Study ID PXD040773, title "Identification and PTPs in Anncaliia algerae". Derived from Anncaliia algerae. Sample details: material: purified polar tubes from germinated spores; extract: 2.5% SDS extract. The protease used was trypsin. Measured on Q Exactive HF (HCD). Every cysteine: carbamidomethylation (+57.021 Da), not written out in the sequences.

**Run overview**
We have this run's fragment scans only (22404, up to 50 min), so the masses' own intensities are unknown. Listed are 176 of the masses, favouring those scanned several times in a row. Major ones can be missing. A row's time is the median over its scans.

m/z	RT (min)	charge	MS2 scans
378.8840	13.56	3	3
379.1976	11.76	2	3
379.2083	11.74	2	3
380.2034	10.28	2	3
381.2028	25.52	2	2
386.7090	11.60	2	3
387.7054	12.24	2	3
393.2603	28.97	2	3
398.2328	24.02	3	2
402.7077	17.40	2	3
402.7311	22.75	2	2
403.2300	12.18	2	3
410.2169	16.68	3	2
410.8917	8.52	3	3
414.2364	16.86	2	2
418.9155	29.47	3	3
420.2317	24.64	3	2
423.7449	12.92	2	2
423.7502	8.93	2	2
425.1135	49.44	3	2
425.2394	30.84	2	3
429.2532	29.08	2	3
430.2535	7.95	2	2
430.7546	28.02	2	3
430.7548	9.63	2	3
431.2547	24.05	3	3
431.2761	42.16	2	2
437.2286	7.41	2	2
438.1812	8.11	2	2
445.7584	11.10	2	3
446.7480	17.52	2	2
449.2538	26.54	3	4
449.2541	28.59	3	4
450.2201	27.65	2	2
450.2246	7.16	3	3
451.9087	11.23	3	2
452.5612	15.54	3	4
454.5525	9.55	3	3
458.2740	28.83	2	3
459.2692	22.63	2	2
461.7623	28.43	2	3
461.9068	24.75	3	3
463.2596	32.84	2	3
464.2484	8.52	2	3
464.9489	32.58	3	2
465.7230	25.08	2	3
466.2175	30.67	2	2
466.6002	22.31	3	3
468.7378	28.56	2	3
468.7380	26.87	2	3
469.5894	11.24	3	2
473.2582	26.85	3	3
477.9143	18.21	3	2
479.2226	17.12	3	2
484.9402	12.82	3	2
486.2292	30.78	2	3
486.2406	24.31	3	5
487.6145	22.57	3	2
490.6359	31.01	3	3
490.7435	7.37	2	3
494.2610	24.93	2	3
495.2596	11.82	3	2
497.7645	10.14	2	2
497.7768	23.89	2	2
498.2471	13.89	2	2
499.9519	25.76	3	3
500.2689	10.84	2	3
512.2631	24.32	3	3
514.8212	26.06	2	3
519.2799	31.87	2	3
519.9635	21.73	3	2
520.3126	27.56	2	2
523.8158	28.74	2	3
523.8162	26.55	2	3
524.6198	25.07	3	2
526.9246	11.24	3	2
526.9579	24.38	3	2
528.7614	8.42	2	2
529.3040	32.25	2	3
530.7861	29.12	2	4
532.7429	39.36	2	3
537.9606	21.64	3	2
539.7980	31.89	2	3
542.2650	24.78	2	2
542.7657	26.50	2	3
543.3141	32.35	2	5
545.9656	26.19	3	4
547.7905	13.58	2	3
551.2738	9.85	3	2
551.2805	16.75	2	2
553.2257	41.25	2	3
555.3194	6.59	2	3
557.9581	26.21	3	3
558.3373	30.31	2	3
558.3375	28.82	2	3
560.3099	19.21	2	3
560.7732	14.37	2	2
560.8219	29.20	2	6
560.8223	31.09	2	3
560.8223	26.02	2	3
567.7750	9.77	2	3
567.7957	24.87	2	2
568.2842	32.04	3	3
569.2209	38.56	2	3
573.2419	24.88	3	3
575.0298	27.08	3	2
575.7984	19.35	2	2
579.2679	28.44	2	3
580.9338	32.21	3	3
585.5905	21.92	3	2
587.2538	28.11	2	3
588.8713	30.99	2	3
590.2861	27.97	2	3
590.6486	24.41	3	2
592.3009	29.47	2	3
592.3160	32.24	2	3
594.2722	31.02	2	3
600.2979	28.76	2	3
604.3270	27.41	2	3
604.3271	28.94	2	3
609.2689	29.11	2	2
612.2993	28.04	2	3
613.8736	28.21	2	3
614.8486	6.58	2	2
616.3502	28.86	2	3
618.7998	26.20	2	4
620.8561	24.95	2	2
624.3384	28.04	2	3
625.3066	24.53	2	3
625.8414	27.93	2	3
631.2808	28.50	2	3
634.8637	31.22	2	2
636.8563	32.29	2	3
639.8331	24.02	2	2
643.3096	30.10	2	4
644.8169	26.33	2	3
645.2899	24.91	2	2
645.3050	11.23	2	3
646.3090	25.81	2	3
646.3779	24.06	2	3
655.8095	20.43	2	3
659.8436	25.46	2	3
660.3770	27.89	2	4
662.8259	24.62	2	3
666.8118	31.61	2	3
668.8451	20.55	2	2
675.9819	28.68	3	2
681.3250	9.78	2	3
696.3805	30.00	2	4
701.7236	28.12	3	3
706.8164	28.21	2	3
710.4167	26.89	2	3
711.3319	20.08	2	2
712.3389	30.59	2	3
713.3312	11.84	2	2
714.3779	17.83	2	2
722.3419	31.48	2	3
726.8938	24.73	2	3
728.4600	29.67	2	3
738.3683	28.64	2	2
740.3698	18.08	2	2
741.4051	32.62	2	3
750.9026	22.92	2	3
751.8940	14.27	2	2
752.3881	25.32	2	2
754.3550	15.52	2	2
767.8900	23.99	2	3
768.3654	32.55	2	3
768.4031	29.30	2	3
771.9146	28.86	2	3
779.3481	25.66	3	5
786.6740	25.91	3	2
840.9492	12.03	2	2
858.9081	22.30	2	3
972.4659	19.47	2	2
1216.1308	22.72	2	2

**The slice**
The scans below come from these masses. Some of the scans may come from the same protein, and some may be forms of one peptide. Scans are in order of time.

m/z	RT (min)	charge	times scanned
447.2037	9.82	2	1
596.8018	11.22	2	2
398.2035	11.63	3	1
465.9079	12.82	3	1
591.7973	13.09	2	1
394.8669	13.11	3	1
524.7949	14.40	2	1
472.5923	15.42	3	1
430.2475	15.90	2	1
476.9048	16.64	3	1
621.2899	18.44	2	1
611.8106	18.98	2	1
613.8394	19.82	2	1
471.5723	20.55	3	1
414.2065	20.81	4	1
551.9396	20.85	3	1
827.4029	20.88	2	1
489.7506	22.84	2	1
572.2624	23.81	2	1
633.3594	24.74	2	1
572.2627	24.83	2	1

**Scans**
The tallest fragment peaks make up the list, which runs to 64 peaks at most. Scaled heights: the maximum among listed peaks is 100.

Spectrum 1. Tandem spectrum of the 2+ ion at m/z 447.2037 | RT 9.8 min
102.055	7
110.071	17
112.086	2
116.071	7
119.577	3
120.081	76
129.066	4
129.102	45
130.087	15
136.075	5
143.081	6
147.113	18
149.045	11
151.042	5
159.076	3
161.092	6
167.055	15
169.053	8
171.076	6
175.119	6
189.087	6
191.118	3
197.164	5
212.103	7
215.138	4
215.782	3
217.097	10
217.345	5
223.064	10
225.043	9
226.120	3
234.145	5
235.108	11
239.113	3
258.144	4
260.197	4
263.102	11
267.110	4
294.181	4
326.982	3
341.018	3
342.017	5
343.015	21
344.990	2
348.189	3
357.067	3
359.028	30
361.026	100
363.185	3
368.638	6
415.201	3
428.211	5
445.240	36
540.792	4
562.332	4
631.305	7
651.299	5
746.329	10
What each peak is:
147.113: y1 +K
234.145: y2 +S
348.189: y3 +N
445.240: y4 +P
631.305: y6 +AD
746.329: y7 +D
263.102: b2 +FD
129.102: y1-H2O
130.087: y1-NH3
428.211: y4-NH3
235.108: a2
120.081: imm. F
Candidate: FDADPNSK
Conf.: 0.99
Source protein: Sorting nexin/Vps5-like C-terminal domain-containing protein (H312_02974, A0A059EY26)

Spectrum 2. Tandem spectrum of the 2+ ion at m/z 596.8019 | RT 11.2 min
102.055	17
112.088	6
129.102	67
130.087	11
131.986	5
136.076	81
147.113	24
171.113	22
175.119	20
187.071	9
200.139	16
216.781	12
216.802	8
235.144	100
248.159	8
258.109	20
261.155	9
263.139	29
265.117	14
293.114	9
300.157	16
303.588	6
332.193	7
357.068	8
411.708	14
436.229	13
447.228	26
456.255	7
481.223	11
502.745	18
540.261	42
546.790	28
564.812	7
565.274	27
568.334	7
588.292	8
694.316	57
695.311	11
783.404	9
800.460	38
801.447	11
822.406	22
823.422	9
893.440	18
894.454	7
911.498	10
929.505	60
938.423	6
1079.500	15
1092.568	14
What each peak is:
175.119: y1 +R
436.229: y3 +FN
565.274: y4 +E
694.316: y5 +E
822.406: y6 +K
411.708: y6++
893.440: y7 +A
447.228: y7++
1079.500: y9 +GE
540.261: y9++
171.113: b2 +IG
300.157: b3 +E
502.745: y8-H2O++
588.292: prec-NH3++
258.109: internal-GEA
102.055: imm. E
112.088: imm. R-NH3
Candidate: IGEAKEEFNR
Conf.: 0.99
Source protein: Sorting nexin/Vps5-like C-terminal domain-containing protein (H312_02974, A0A059EY26)

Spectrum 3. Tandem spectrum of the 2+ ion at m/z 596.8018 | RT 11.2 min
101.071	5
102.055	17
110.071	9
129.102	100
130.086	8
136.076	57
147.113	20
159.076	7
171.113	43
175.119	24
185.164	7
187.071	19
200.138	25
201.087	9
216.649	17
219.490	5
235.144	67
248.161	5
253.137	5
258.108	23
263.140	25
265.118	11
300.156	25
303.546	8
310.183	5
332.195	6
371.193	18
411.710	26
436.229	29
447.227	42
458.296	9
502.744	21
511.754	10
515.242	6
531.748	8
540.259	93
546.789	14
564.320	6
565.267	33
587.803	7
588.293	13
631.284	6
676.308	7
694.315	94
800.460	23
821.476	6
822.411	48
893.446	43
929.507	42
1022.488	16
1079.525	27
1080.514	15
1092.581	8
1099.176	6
Same precursor as scan 2 and at about the same time. Recurring here: that scan's y3, y4, y5, y6, y6++, y7, y7++ and y9++.
What each peak is:
175.119: y1 +R
436.229: y3 +FN
565.267: y4 +E
694.315: y5 +E
822.411: y6 +K
411.710: y6++
893.446: y7 +A
447.227: y7++
1022.488: y8 +E
511.754: y8++
540.259: y9++ +G
171.113: b2 +IG
300.156: b3 +E
371.193: b4 +A
676.308: y5-H2O
502.744: y8-H2O++
531.748: y9-NH3++
587.803: prec-H2O++
588.293: prec-NH3++
159.076: internal-GE-CO
187.071: internal-GE
200.138: internal-AK
201.087: internal-EA
258.108: internal-GEA
102.055: imm. E
Candidate: IGEAKEEFNR
Conf.: 0.99
Source protein: Sorting nexin/Vps5-like C-terminal domain-containing protein (H312_02974, A0A059EY26)

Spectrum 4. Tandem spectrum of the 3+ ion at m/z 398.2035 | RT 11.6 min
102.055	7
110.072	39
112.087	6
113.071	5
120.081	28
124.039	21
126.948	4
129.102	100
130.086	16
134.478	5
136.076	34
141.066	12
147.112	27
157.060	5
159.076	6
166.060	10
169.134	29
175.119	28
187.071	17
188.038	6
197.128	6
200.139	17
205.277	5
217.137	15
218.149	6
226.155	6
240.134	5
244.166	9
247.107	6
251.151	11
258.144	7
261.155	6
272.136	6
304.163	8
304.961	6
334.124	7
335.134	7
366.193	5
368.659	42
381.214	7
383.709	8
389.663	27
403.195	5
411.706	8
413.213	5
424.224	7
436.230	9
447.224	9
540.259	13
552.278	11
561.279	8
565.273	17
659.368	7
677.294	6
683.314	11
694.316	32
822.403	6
Same neutral mass as scan 3, in a different charge state and at about the same time. Recurring here: scan 3's y1, y3, y4, y5, y6, y6++, y7++ and y9++.
What each peak is:
175.119: y1 +R
436.230: y3 +FN
565.273: y4 +E
694.316: y5 +E
822.403: y6 +K
411.706: y6++
447.224: y7++ +A
540.259: y9++ +GE
272.136: y2-NH3
677.294: y5-NH3
403.195: y6-NH3++
102.055: imm. E
112.087: imm. R-NH3
120.081: imm. F
Candidate: IGEAKEEFNR
Conf.: 0.99
Source protein: Sorting nexin/Vps5-like C-terminal domain-containing protein (H312_02974, A0A059EY26)

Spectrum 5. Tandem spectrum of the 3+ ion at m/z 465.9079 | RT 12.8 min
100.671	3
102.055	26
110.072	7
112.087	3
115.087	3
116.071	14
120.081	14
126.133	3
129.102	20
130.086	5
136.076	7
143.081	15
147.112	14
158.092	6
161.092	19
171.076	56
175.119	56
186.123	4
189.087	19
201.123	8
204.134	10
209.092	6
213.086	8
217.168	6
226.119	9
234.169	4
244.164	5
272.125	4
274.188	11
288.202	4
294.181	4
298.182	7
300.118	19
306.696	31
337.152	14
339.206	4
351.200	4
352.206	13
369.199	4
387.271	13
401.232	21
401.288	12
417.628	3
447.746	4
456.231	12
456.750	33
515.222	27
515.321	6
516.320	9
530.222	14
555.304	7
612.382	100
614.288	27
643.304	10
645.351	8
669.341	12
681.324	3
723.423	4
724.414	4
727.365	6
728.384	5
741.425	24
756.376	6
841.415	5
What each peak is:
175.119: y1 +R
369.199: y3 +GH
456.231: y4 +S
555.304: y5 +V
669.341: y6 +N
515.222: b5
614.288: b6 +V
841.415: b8 +IN
158.092: y1-NH3
110.072: imm. H
112.087: imm. R-NH3
Candidate: GRADDVINVSGHR
Conf.: 0.98
Source protein: acetate--CoA ligase (H312_00033, A0A059F595)

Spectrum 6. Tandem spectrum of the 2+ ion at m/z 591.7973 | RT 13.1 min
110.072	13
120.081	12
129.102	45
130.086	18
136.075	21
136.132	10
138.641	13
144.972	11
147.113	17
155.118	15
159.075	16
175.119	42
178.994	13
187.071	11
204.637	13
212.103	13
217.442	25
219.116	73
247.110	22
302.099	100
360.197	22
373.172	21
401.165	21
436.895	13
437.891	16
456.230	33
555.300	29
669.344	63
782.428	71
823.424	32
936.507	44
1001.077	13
Against scan 5, the neutral mass is about 213.12 Da lighter. Shared peaks include that scan's y1, y4, y5 and y6. Shifted by that mass: that scan's b5 to 302.099 (b3 here), b6 to 401.165 (b4 here).
What each peak is:
175.119: y1 +R
456.230: y4 +SGH
555.300: y5 +V
669.344: y6 +N
782.428: y7 +I
187.071: b2 +AD
302.099: b3 +D
401.165: b4 +V
159.075: a2
373.172: a4
110.072: imm. H
Candidate: ADDVINVSGHR
Conf.: 0.99
Source protein: acetate--CoA ligase (H312_00033, A0A059F595)

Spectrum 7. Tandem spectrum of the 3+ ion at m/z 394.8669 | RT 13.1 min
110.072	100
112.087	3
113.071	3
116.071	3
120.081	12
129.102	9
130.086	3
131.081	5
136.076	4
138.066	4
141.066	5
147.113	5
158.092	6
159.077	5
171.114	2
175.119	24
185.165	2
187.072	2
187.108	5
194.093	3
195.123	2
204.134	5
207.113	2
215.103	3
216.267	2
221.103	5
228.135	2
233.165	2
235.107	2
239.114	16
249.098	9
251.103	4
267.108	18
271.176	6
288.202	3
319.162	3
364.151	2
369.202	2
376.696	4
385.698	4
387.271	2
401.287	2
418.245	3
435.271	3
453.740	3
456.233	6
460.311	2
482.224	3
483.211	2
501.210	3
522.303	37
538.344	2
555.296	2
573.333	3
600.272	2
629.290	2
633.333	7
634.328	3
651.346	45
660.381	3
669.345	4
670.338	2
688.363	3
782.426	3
The same neutral mass as scan 6, in a different charge state and at about the same time. Shared peaks include that scan's b2, y1, y4, y5, y6 and y7.
What each peak is:
175.119: y1 +R
369.202: y3 +GH
456.233: y4 +S
555.296: y5 +V
669.345: y6 +N
782.426: y7 +I
187.072: b2 +AD
158.092: y1-NH3
159.077: a2
110.072: imm. H
112.087: imm. R-NH3
Candidate: ADDVINVSGHR
Conf.: 0.98
Source protein: acetate--CoA ligase (H312_00033, A0A059F595)

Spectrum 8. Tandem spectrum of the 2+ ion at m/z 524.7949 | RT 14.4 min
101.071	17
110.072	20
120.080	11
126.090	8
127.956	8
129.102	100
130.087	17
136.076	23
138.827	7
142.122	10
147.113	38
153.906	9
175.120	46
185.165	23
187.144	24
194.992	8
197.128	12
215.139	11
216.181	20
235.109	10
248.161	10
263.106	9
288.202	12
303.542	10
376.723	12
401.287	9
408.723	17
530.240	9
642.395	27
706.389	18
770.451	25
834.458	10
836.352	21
What each peak is:
175.120: y1 +R
288.202: y2 +I
401.287: y3 +I
706.389: y6 +SM(ox)A
834.458: y7 +Q
215.139: b2 +LT
642.395: y6-CH4SO
770.451: y7-CH4SO
408.723: y7-H2O++
197.128: b2-H2O
187.144: a2
101.071: imm. Q
Candidate: LTQSM(ox)AIIR
Conf.: 0.85
Source protein: Glutathione S-transferase class-mu 26 kDa isozyme (P08515, Schistosoma japonicum)

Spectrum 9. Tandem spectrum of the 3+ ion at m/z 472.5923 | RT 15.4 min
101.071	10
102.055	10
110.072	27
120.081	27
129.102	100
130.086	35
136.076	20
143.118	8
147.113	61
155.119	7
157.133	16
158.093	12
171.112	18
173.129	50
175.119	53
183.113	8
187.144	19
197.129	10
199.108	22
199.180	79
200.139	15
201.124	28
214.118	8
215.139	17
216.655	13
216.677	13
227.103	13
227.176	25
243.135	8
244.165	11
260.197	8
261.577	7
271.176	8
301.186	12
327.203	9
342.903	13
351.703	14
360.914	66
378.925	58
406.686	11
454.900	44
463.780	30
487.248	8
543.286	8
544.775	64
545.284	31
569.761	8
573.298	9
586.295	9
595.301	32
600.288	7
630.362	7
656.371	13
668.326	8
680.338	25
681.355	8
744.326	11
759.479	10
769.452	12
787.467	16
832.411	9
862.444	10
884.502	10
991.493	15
What each peak is:
147.113: y1 +K
260.197: y2 +L
862.444: y7
991.493: y8 +E
544.775: y9++ +P
595.301: y10++ +T
227.176: b2 +II
129.102: y1-H2O
130.086: y1-NH3
487.248: y8-H2O++
586.295: y10-H2O++
199.180: a2
102.055: imm. E
Candidate: IITPEEEKESLK
Conf.: 0.99
Source protein: acetate--CoA ligase (H312_00033, A0A059F595)

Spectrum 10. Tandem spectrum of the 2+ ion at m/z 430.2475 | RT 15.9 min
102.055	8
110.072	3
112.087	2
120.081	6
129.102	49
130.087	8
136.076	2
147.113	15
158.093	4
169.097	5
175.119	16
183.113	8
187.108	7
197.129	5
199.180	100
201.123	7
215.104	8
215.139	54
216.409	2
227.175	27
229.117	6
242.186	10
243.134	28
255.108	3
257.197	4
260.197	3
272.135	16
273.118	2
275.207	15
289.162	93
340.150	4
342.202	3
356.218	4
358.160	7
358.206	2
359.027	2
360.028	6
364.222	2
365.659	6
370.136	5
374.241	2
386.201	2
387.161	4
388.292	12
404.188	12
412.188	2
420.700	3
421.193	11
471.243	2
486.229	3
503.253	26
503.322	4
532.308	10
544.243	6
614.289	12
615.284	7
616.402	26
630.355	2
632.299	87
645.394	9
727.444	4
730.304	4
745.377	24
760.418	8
What each peak is:
147.113: y1 +K
260.197: y2 +I
374.241: y3 +N
532.308: y5 +GT
645.394: y6 +I
760.418: y7 +D
215.104: b2 +VD
129.102: y1-H2O
130.087: y1-NH3
242.186: y2-H2O
187.108: a2
Candidate: VDIGTNIK
Conf.: 0.90
Source protein: Sorting nexin/Vps5-like C-terminal domain-containing protein (H312_02974, A0A059EY26)

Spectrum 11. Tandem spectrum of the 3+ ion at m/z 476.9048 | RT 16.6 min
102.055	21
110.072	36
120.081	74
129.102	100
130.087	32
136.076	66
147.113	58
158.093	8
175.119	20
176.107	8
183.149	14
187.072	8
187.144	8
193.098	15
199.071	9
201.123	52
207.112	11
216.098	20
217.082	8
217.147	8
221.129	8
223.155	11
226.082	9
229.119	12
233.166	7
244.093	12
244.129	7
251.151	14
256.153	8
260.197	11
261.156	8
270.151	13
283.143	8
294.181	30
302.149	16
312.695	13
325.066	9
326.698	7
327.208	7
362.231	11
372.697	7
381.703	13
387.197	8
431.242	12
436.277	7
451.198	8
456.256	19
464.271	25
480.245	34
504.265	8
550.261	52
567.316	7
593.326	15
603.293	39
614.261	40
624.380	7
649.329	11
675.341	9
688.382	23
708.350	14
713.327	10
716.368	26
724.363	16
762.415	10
What each peak is:
175.119: y1 +R
451.198: y3 +M(ox)E
614.261: y4 +Y
713.327: y5 +V
456.256: b4
603.293: b5 +M(ox)
302.149: b5++
716.368: b6 +L
158.093: y1-NH3
387.197: y3-CH4SO
550.261: y4-CH4SO
649.329: y5-CH4SO
762.415: y6-CH4SO
688.382: a6
102.055: imm. E
136.076: imm. Y
Candidate: IRDAM(ox)LVYM(ox)ER
Conf.: 0.98
Source protein: Sorting nexin/Vps5-like C-terminal domain-containing protein (H312_02974, A0A059EY26)

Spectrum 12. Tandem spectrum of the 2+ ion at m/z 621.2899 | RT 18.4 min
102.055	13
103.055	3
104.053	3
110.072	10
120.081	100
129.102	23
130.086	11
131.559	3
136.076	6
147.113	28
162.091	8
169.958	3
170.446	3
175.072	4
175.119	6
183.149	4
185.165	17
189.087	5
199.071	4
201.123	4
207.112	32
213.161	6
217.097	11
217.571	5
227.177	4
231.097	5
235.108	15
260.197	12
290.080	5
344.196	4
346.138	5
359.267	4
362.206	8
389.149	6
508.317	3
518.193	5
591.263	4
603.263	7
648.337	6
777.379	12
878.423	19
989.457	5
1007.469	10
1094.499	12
What each peak is:
147.113: y1 +K
260.197: y2 +L
359.267: y3 +V
648.337: y5 +CE
777.379: y6 +E
878.423: y7 +T
1007.469: y8 +E
1094.499: y9 +S
235.108: b2 +FS
129.102: y1-H2O
130.086: y1-NH3
989.457: y8-H2O
217.097: b2-H2O
346.138: b3-H2O
207.112: a2
185.165: internal-VL-CO
213.161: internal-VL
231.097: internal-ET
290.080: internal-EC
389.149: internal-CEV
518.193: internal-ECEV
102.055: imm. E
120.081: imm. F
Candidate: FSETECEVLK
Conf.: 0.99
Source protein: Sorting nexin/Vps5-like C-terminal domain-containing protein (H312_02974, A0A059EY26)

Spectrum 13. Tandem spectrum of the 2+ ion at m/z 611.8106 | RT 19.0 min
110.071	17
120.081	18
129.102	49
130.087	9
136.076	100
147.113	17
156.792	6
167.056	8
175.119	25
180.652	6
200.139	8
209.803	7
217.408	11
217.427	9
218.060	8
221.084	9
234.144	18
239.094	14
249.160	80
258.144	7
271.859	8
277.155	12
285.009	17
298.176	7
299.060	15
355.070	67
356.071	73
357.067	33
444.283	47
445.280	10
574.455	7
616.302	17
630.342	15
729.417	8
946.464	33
What each peak is:
147.113: y1 +K
234.144: y2 +S
444.283: y4 +PI
630.342: y6 +GE
729.417: y7 +V
946.464: y9 +GC
277.155: b2 +YI
129.102: y1-H2O
130.087: y1-NH3
249.160: a2
218.060: internal-GC
298.176: internal-PIS
136.076: imm. Y
Candidate: YIGCVGEPISK
Conf.: 0.99
Source protein: acetate--CoA ligase (H312_00033, A0A059F595)

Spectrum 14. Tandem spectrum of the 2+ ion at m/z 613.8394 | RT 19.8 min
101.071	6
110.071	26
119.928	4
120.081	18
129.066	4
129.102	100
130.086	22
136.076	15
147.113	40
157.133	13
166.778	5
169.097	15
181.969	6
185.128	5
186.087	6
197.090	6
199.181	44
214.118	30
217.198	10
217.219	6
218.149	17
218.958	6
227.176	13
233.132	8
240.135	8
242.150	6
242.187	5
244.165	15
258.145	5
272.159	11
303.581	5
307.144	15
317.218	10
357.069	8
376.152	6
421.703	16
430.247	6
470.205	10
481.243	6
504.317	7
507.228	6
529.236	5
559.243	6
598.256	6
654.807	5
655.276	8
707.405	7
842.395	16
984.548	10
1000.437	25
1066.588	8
What each peak is: none
Candidate: no confident match

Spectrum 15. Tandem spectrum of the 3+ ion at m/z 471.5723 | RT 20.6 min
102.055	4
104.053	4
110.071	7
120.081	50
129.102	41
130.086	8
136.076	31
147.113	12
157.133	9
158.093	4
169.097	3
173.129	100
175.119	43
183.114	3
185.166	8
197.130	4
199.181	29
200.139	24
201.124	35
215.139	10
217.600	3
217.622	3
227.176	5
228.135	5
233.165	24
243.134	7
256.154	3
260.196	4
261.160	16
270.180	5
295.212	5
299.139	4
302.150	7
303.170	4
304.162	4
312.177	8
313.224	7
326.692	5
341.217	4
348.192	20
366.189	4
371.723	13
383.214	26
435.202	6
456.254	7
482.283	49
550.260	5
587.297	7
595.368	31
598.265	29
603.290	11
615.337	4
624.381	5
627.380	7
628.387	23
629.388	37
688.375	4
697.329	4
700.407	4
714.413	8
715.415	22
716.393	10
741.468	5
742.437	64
Relative to scan 11, the neutral mass is about 16.00 Da lighter. The peaks in common include that scan's b4, b5, b5++ and y1. Moved by the same mass: scan 11's y3 to 435.202, y4 to 598.265, y5 to 697.329.
What each peak is:
175.119: y1 +R
304.162: y2 +E
435.202: y3 +M
598.265: y4 +Y
697.329: y5 +V
456.254: b4
603.290: b5 +M(ox)
302.150: b5++
158.093: y1-NH3
102.055: imm. E
104.053: imm. M
136.076: imm. Y
Candidate: IRDAM(ox)LVYMER
Conf.: 0.99
Source protein: Sorting nexin/Vps5-like C-terminal domain-containing protein (H312_02974, A0A059EY26)

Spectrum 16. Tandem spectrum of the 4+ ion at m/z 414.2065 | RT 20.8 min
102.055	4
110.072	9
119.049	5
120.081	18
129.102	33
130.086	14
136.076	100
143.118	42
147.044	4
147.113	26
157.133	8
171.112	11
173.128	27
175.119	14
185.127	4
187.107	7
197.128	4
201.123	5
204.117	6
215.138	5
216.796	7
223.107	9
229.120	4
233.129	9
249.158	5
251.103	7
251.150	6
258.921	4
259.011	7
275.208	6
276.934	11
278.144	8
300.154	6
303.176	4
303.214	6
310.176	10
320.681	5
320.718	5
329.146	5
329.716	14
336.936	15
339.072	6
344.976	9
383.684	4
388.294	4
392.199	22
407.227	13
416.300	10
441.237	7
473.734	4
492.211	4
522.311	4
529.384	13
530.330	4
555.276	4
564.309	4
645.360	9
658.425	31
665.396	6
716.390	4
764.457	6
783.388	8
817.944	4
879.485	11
What each peak is:
147.113: y1 +K
310.176: y2 +Y
407.227: y3 +P
204.117: y3++
441.237: b3 +RFH
555.276: b4 +N
278.144: b4++
783.388: b6 +ID
392.199: b6++
473.734: b7++ +Y
129.102: y1-H2O
130.086: y1-NH3
383.684: b6-NH3++
110.072: imm. H
120.081: imm. F
136.076: imm. Y
Candidate: RFHNIDYSDVPYK
Conf.: 0.99
Source protein: Sorting nexin/Vps5-like C-terminal domain-containing protein (H312_02974, A0A059EY26)

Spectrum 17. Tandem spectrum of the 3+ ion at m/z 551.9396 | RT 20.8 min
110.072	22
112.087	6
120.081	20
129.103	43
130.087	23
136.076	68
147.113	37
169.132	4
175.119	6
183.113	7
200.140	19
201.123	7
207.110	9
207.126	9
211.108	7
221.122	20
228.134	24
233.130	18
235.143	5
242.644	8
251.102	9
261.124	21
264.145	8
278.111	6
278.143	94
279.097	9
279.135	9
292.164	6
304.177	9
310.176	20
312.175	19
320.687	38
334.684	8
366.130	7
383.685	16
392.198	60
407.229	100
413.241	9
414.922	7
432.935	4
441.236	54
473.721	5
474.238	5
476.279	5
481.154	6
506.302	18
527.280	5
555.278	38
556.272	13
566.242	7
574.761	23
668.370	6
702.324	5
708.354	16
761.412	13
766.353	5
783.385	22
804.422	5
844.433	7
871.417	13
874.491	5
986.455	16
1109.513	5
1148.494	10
Same neutral mass as scan 16, at another charge and at about the same time. Shared peaks include that scan's b3, b4, b4++, b6, b6++, y1, y2 and y3.
What each peak is:
147.113: y1 +K
310.176: y2 +Y
407.229: y3 +P
506.302: y4 +V
708.354: y6 +SD
871.417: y7 +Y
986.455: y8 +D
304.177: b2 +RF
441.236: b3 +H
221.122: b3++
555.278: b4 +N
278.143: b4++
668.370: b5 +I
334.684: b5++
783.385: b6 +D
392.198: b6++
473.721: b7++ +Y
1148.494: b9 +SD
574.761: b9++
129.103: y1-H2O
130.087: y1-NH3
292.164: y2-H2O
766.353: b6-NH3
383.685: b6-NH3++
566.242: b9-NH3++
413.241: a3
527.280: a4
200.140: internal-NI-CO
228.134: internal-NI
233.130: internal-PY-CO
251.102: internal-YS
261.124: internal-PY
279.097: internal-DY
366.130: internal-DYS
481.154: internal-DYSD
110.072: imm. H
112.087: imm. R-NH3
120.081: imm. F
136.076: imm. Y
Candidate: RFHNIDYSDVPYK
Conf.: 0.99
Source protein: Sorting nexin/Vps5-like C-terminal domain-containing protein (H312_02974, A0A059EY26)

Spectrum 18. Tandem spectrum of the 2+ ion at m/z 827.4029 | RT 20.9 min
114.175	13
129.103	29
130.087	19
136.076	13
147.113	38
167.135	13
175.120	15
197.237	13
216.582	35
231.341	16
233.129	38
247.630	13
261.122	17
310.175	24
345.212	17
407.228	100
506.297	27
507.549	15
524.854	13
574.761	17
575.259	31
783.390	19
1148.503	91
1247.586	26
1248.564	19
Same neutral mass as scan 16, in a different charge state and at about the same time. Shared peaks include that scan's b6, y1, y2 and y3.
What each peak is:
147.113: y1 +K
310.175: y2 +Y
407.228: y3 +P
506.297: y4 +V
783.390: b6
1148.503: b9 +YSD
574.761: b9++
1247.586: b10 +V
129.103: y1-H2O
130.087: y1-NH3
233.129: internal-PY-CO
261.122: internal-PY
136.076: imm. Y
Candidate: RFHNIDYSDVPYK
Conf.: 0.90
Source protein: Sorting nexin/Vps5-like C-terminal domain-containing protein (H312_02974, A0A059EY26)

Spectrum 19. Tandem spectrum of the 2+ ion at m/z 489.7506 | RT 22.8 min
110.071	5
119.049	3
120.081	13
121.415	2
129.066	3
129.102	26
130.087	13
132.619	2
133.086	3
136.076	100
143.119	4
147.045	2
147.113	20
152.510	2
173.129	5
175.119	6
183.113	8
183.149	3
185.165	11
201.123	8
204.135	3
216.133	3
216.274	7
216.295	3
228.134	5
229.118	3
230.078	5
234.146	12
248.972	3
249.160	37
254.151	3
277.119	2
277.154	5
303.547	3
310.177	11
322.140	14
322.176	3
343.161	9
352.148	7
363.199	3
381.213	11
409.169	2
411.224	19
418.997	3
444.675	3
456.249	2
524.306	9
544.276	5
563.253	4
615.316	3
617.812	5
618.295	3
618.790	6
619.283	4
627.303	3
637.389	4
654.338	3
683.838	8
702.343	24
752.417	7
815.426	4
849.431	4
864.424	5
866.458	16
What each peak is:
147.113: y1 +K
234.146: y2 +S
381.213: y3 +F
544.276: y4 +Y
615.316: y5 +A
702.343: y6 +S
815.426: y7 +L
277.154: b2 +YL
129.102: y1-H2O
130.087: y1-NH3
216.133: y2-H2O
363.199: y3-H2O
343.161: y6-NH3++
249.160: a2
173.129: internal-LS-CO
183.113: internal-LS-H2O
201.123: internal-LS
322.140: internal-SAY
120.081: imm. F
136.076: imm. Y
Candidate: YLSAYFSK
Conf.: 0.99
Source protein: acetate--CoA ligase (H312_00033, A0A059F595)

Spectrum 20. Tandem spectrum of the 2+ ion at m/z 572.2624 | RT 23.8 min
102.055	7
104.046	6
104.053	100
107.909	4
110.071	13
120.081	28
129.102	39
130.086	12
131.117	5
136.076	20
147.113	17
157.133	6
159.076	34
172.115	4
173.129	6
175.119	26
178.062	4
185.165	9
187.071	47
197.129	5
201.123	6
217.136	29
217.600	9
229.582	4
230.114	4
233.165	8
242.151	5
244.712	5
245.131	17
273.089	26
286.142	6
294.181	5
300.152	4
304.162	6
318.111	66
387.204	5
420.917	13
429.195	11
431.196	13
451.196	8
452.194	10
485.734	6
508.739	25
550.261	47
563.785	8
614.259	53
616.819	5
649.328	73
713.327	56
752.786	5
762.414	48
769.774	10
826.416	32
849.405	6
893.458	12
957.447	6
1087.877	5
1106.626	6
Against scan 15, the neutral mass is about 269.18 Da lighter. The peaks in common include that scan's y1 and y2. Shifted by that mass: scan 15's b4 to 187.071 (b2 here).
What each peak is:
175.119: y1 +R
304.162: y2 +E
451.196: y3 +M(ox)
614.259: y4 +Y
713.327: y5 +V
826.416: y6 +L
957.447: y7 +M
187.071: b2 +DA
318.111: b3 +M
431.196: b4 +L
550.261: y4-CH4SO
649.328: y5-CH4SO
762.414: y6-CH4SO
893.458: y7-CH4SO
159.076: a2
217.136: internal-ML-CO
245.131: internal-ML
102.055: imm. E
104.053: imm. M
136.076: imm. Y
Candidate: DAMLVYM(ox)ER
Conf.: 0.99
Source protein: Sorting nexin/Vps5-like C-terminal domain-containing protein (H312_02974, A0A059EY26)

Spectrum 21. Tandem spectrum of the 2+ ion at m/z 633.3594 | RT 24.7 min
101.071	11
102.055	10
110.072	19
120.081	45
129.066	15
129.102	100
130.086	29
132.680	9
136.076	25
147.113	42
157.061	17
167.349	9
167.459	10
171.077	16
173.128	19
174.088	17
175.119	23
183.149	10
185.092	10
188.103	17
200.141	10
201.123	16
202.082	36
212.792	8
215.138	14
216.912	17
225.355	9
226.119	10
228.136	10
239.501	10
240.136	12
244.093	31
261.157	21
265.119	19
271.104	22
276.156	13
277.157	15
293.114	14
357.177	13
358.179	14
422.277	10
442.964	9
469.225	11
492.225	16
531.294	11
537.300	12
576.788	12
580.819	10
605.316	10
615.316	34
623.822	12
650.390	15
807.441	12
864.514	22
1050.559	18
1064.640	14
What each peak is:
147.113: y1 +K
422.277: y3 +FK
537.300: y4 +D
650.390: y5 +I
864.514: y7 +TL
1064.640: y9 +SL
202.082: b2 +NS
129.102: y1-H2O
130.086: y1-NH3
271.104: b3-H2O
174.088: a2
120.081: imm. F
Candidate: NSSLTLIDFKK
Conf.: 0.99
Source protein: acetate--CoA ligase (H312_00033, A0A059F595)

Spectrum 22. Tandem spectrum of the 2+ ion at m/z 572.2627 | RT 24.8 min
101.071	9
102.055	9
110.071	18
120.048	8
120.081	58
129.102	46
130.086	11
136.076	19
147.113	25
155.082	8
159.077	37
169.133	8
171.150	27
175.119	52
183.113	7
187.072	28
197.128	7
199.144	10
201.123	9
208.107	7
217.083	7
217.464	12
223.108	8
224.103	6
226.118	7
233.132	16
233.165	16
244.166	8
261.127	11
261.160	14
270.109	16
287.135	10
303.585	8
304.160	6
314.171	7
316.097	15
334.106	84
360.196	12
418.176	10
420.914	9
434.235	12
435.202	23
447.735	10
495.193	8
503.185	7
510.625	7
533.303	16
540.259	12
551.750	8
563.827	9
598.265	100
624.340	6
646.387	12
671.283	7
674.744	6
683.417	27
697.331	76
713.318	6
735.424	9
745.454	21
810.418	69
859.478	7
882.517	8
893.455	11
The same precursor as scan 20. A modification may sit on another residue here, which would move the fragments between the two sites. The peaks in common include that scan's b2, y1 and y2.
What each peak is:
175.119: y1 +R
304.160: y2 +E
435.202: y3 +M
598.265: y4 +Y
697.331: y5 +V
810.418: y6 +L
187.072: b2 +DA
334.106: b3 +M(ox)
287.135: y2-NH3
418.176: y3-NH3
893.455: y7-CH4SO
270.109: b3-CH4SO
316.097: b3-H2O
159.077: a2
233.132: internal-M(ox)L-CO
261.127: internal-M(ox)L
360.196: internal-M(ox)LV
102.055: imm. E
136.076: imm. Y
Candidate: DAM(ox)LVYMER
Conf.: 0.99
Source protein: Sorting nexin/Vps5-like C-terminal domain-containing protein (H312_02974, A0A059EY26)

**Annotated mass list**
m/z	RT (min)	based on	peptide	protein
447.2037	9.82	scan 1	FDADPNSK	Sorting nexin/Vps5-like C-terminal domain-containing protein (A0A059EY26)
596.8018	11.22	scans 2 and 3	IGEAKEEFNR	Sorting nexin/Vps5-like C-terminal domain-containing protein (A0A059EY26)
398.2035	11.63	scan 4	IGEAKEEFNR	Sorting nexin/Vps5-like C-terminal domain-containing protein (A0A059EY26)
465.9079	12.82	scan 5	GRADDVINVSGHR	acetate--CoA ligase (A0A059F595)
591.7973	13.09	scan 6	ADDVINVSGHR	acetate--CoA ligase (A0A059F595)
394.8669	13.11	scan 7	ADDVINVSGHR	acetate--CoA ligase (A0A059F595)
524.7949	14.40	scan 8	LTQSM(ox)AIIR	Glutathione S-transferase class-mu 26 kDa isozyme (P08515)
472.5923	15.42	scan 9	IITPEEEKESLK	acetate--CoA ligase (A0A059F595)
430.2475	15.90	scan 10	VDIGTNIK	Sorting nexin/Vps5-like C-terminal domain-containing protein (A0A059EY26)
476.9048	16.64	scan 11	IRDAM(ox)LVYM(ox)ER	Sorting nexin/Vps5-like C-terminal domain-containing protein (A0A059EY26)
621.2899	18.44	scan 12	FSETECEVLK	Sorting nexin/Vps5-like C-terminal domain-containing protein (A0A059EY26)
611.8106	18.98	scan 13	YIGCVGEPISK	acetate--CoA ligase (A0A059F595)
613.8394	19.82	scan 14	unknown	-
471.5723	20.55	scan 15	IRDAM(ox)LVYMER	Sorting nexin/Vps5-like C-terminal domain-containing protein (A0A059EY26)
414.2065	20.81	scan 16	RFHNIDYSDVPYK	Sorting nexin/Vps5-like C-terminal domain-containing protein (A0A059EY26)
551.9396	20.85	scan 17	RFHNIDYSDVPYK	Sorting nexin/Vps5-like C-terminal domain-containing protein (A0A059EY26)
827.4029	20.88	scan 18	RFHNIDYSDVPYK	Sorting nexin/Vps5-like C-terminal domain-containing protein (A0A059EY26)
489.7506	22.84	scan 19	YLSAYFSK	acetate--CoA ligase (A0A059F595)
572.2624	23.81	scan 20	DAMLVYM(ox)ER	Sorting nexin/Vps5-like C-terminal domain-containing protein (A0A059EY26)
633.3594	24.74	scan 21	NSSLTLIDFKK	acetate--CoA ligase (A0A059F595)
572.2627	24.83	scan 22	DAM(ox)LVYMER	Sorting nexin/Vps5-like C-terminal domain-containing protein (A0A059EY26)

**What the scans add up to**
- Scans 1, 2, 3, 4, 10, 11, 12, 15, 16, 17, 18, 20 and 22: 7 peptides of Sorting nexin/Vps5-like C-terminal domain-containing protein (H312_02974, A0A059EY26). These scans cover residues 2-9, 14-26, 39-49, 118-127, 167-174 and 220-229 of its 236 residues.
- Scans 5, 6, 7, 9, 13, 19 and 21: 6 peptides of acetate--CoA ligase (H312_00033, A0A059F595). These scans cover residues 122-132, 258-269, 277-287, 407-414 and 436-448 of its 560 residues.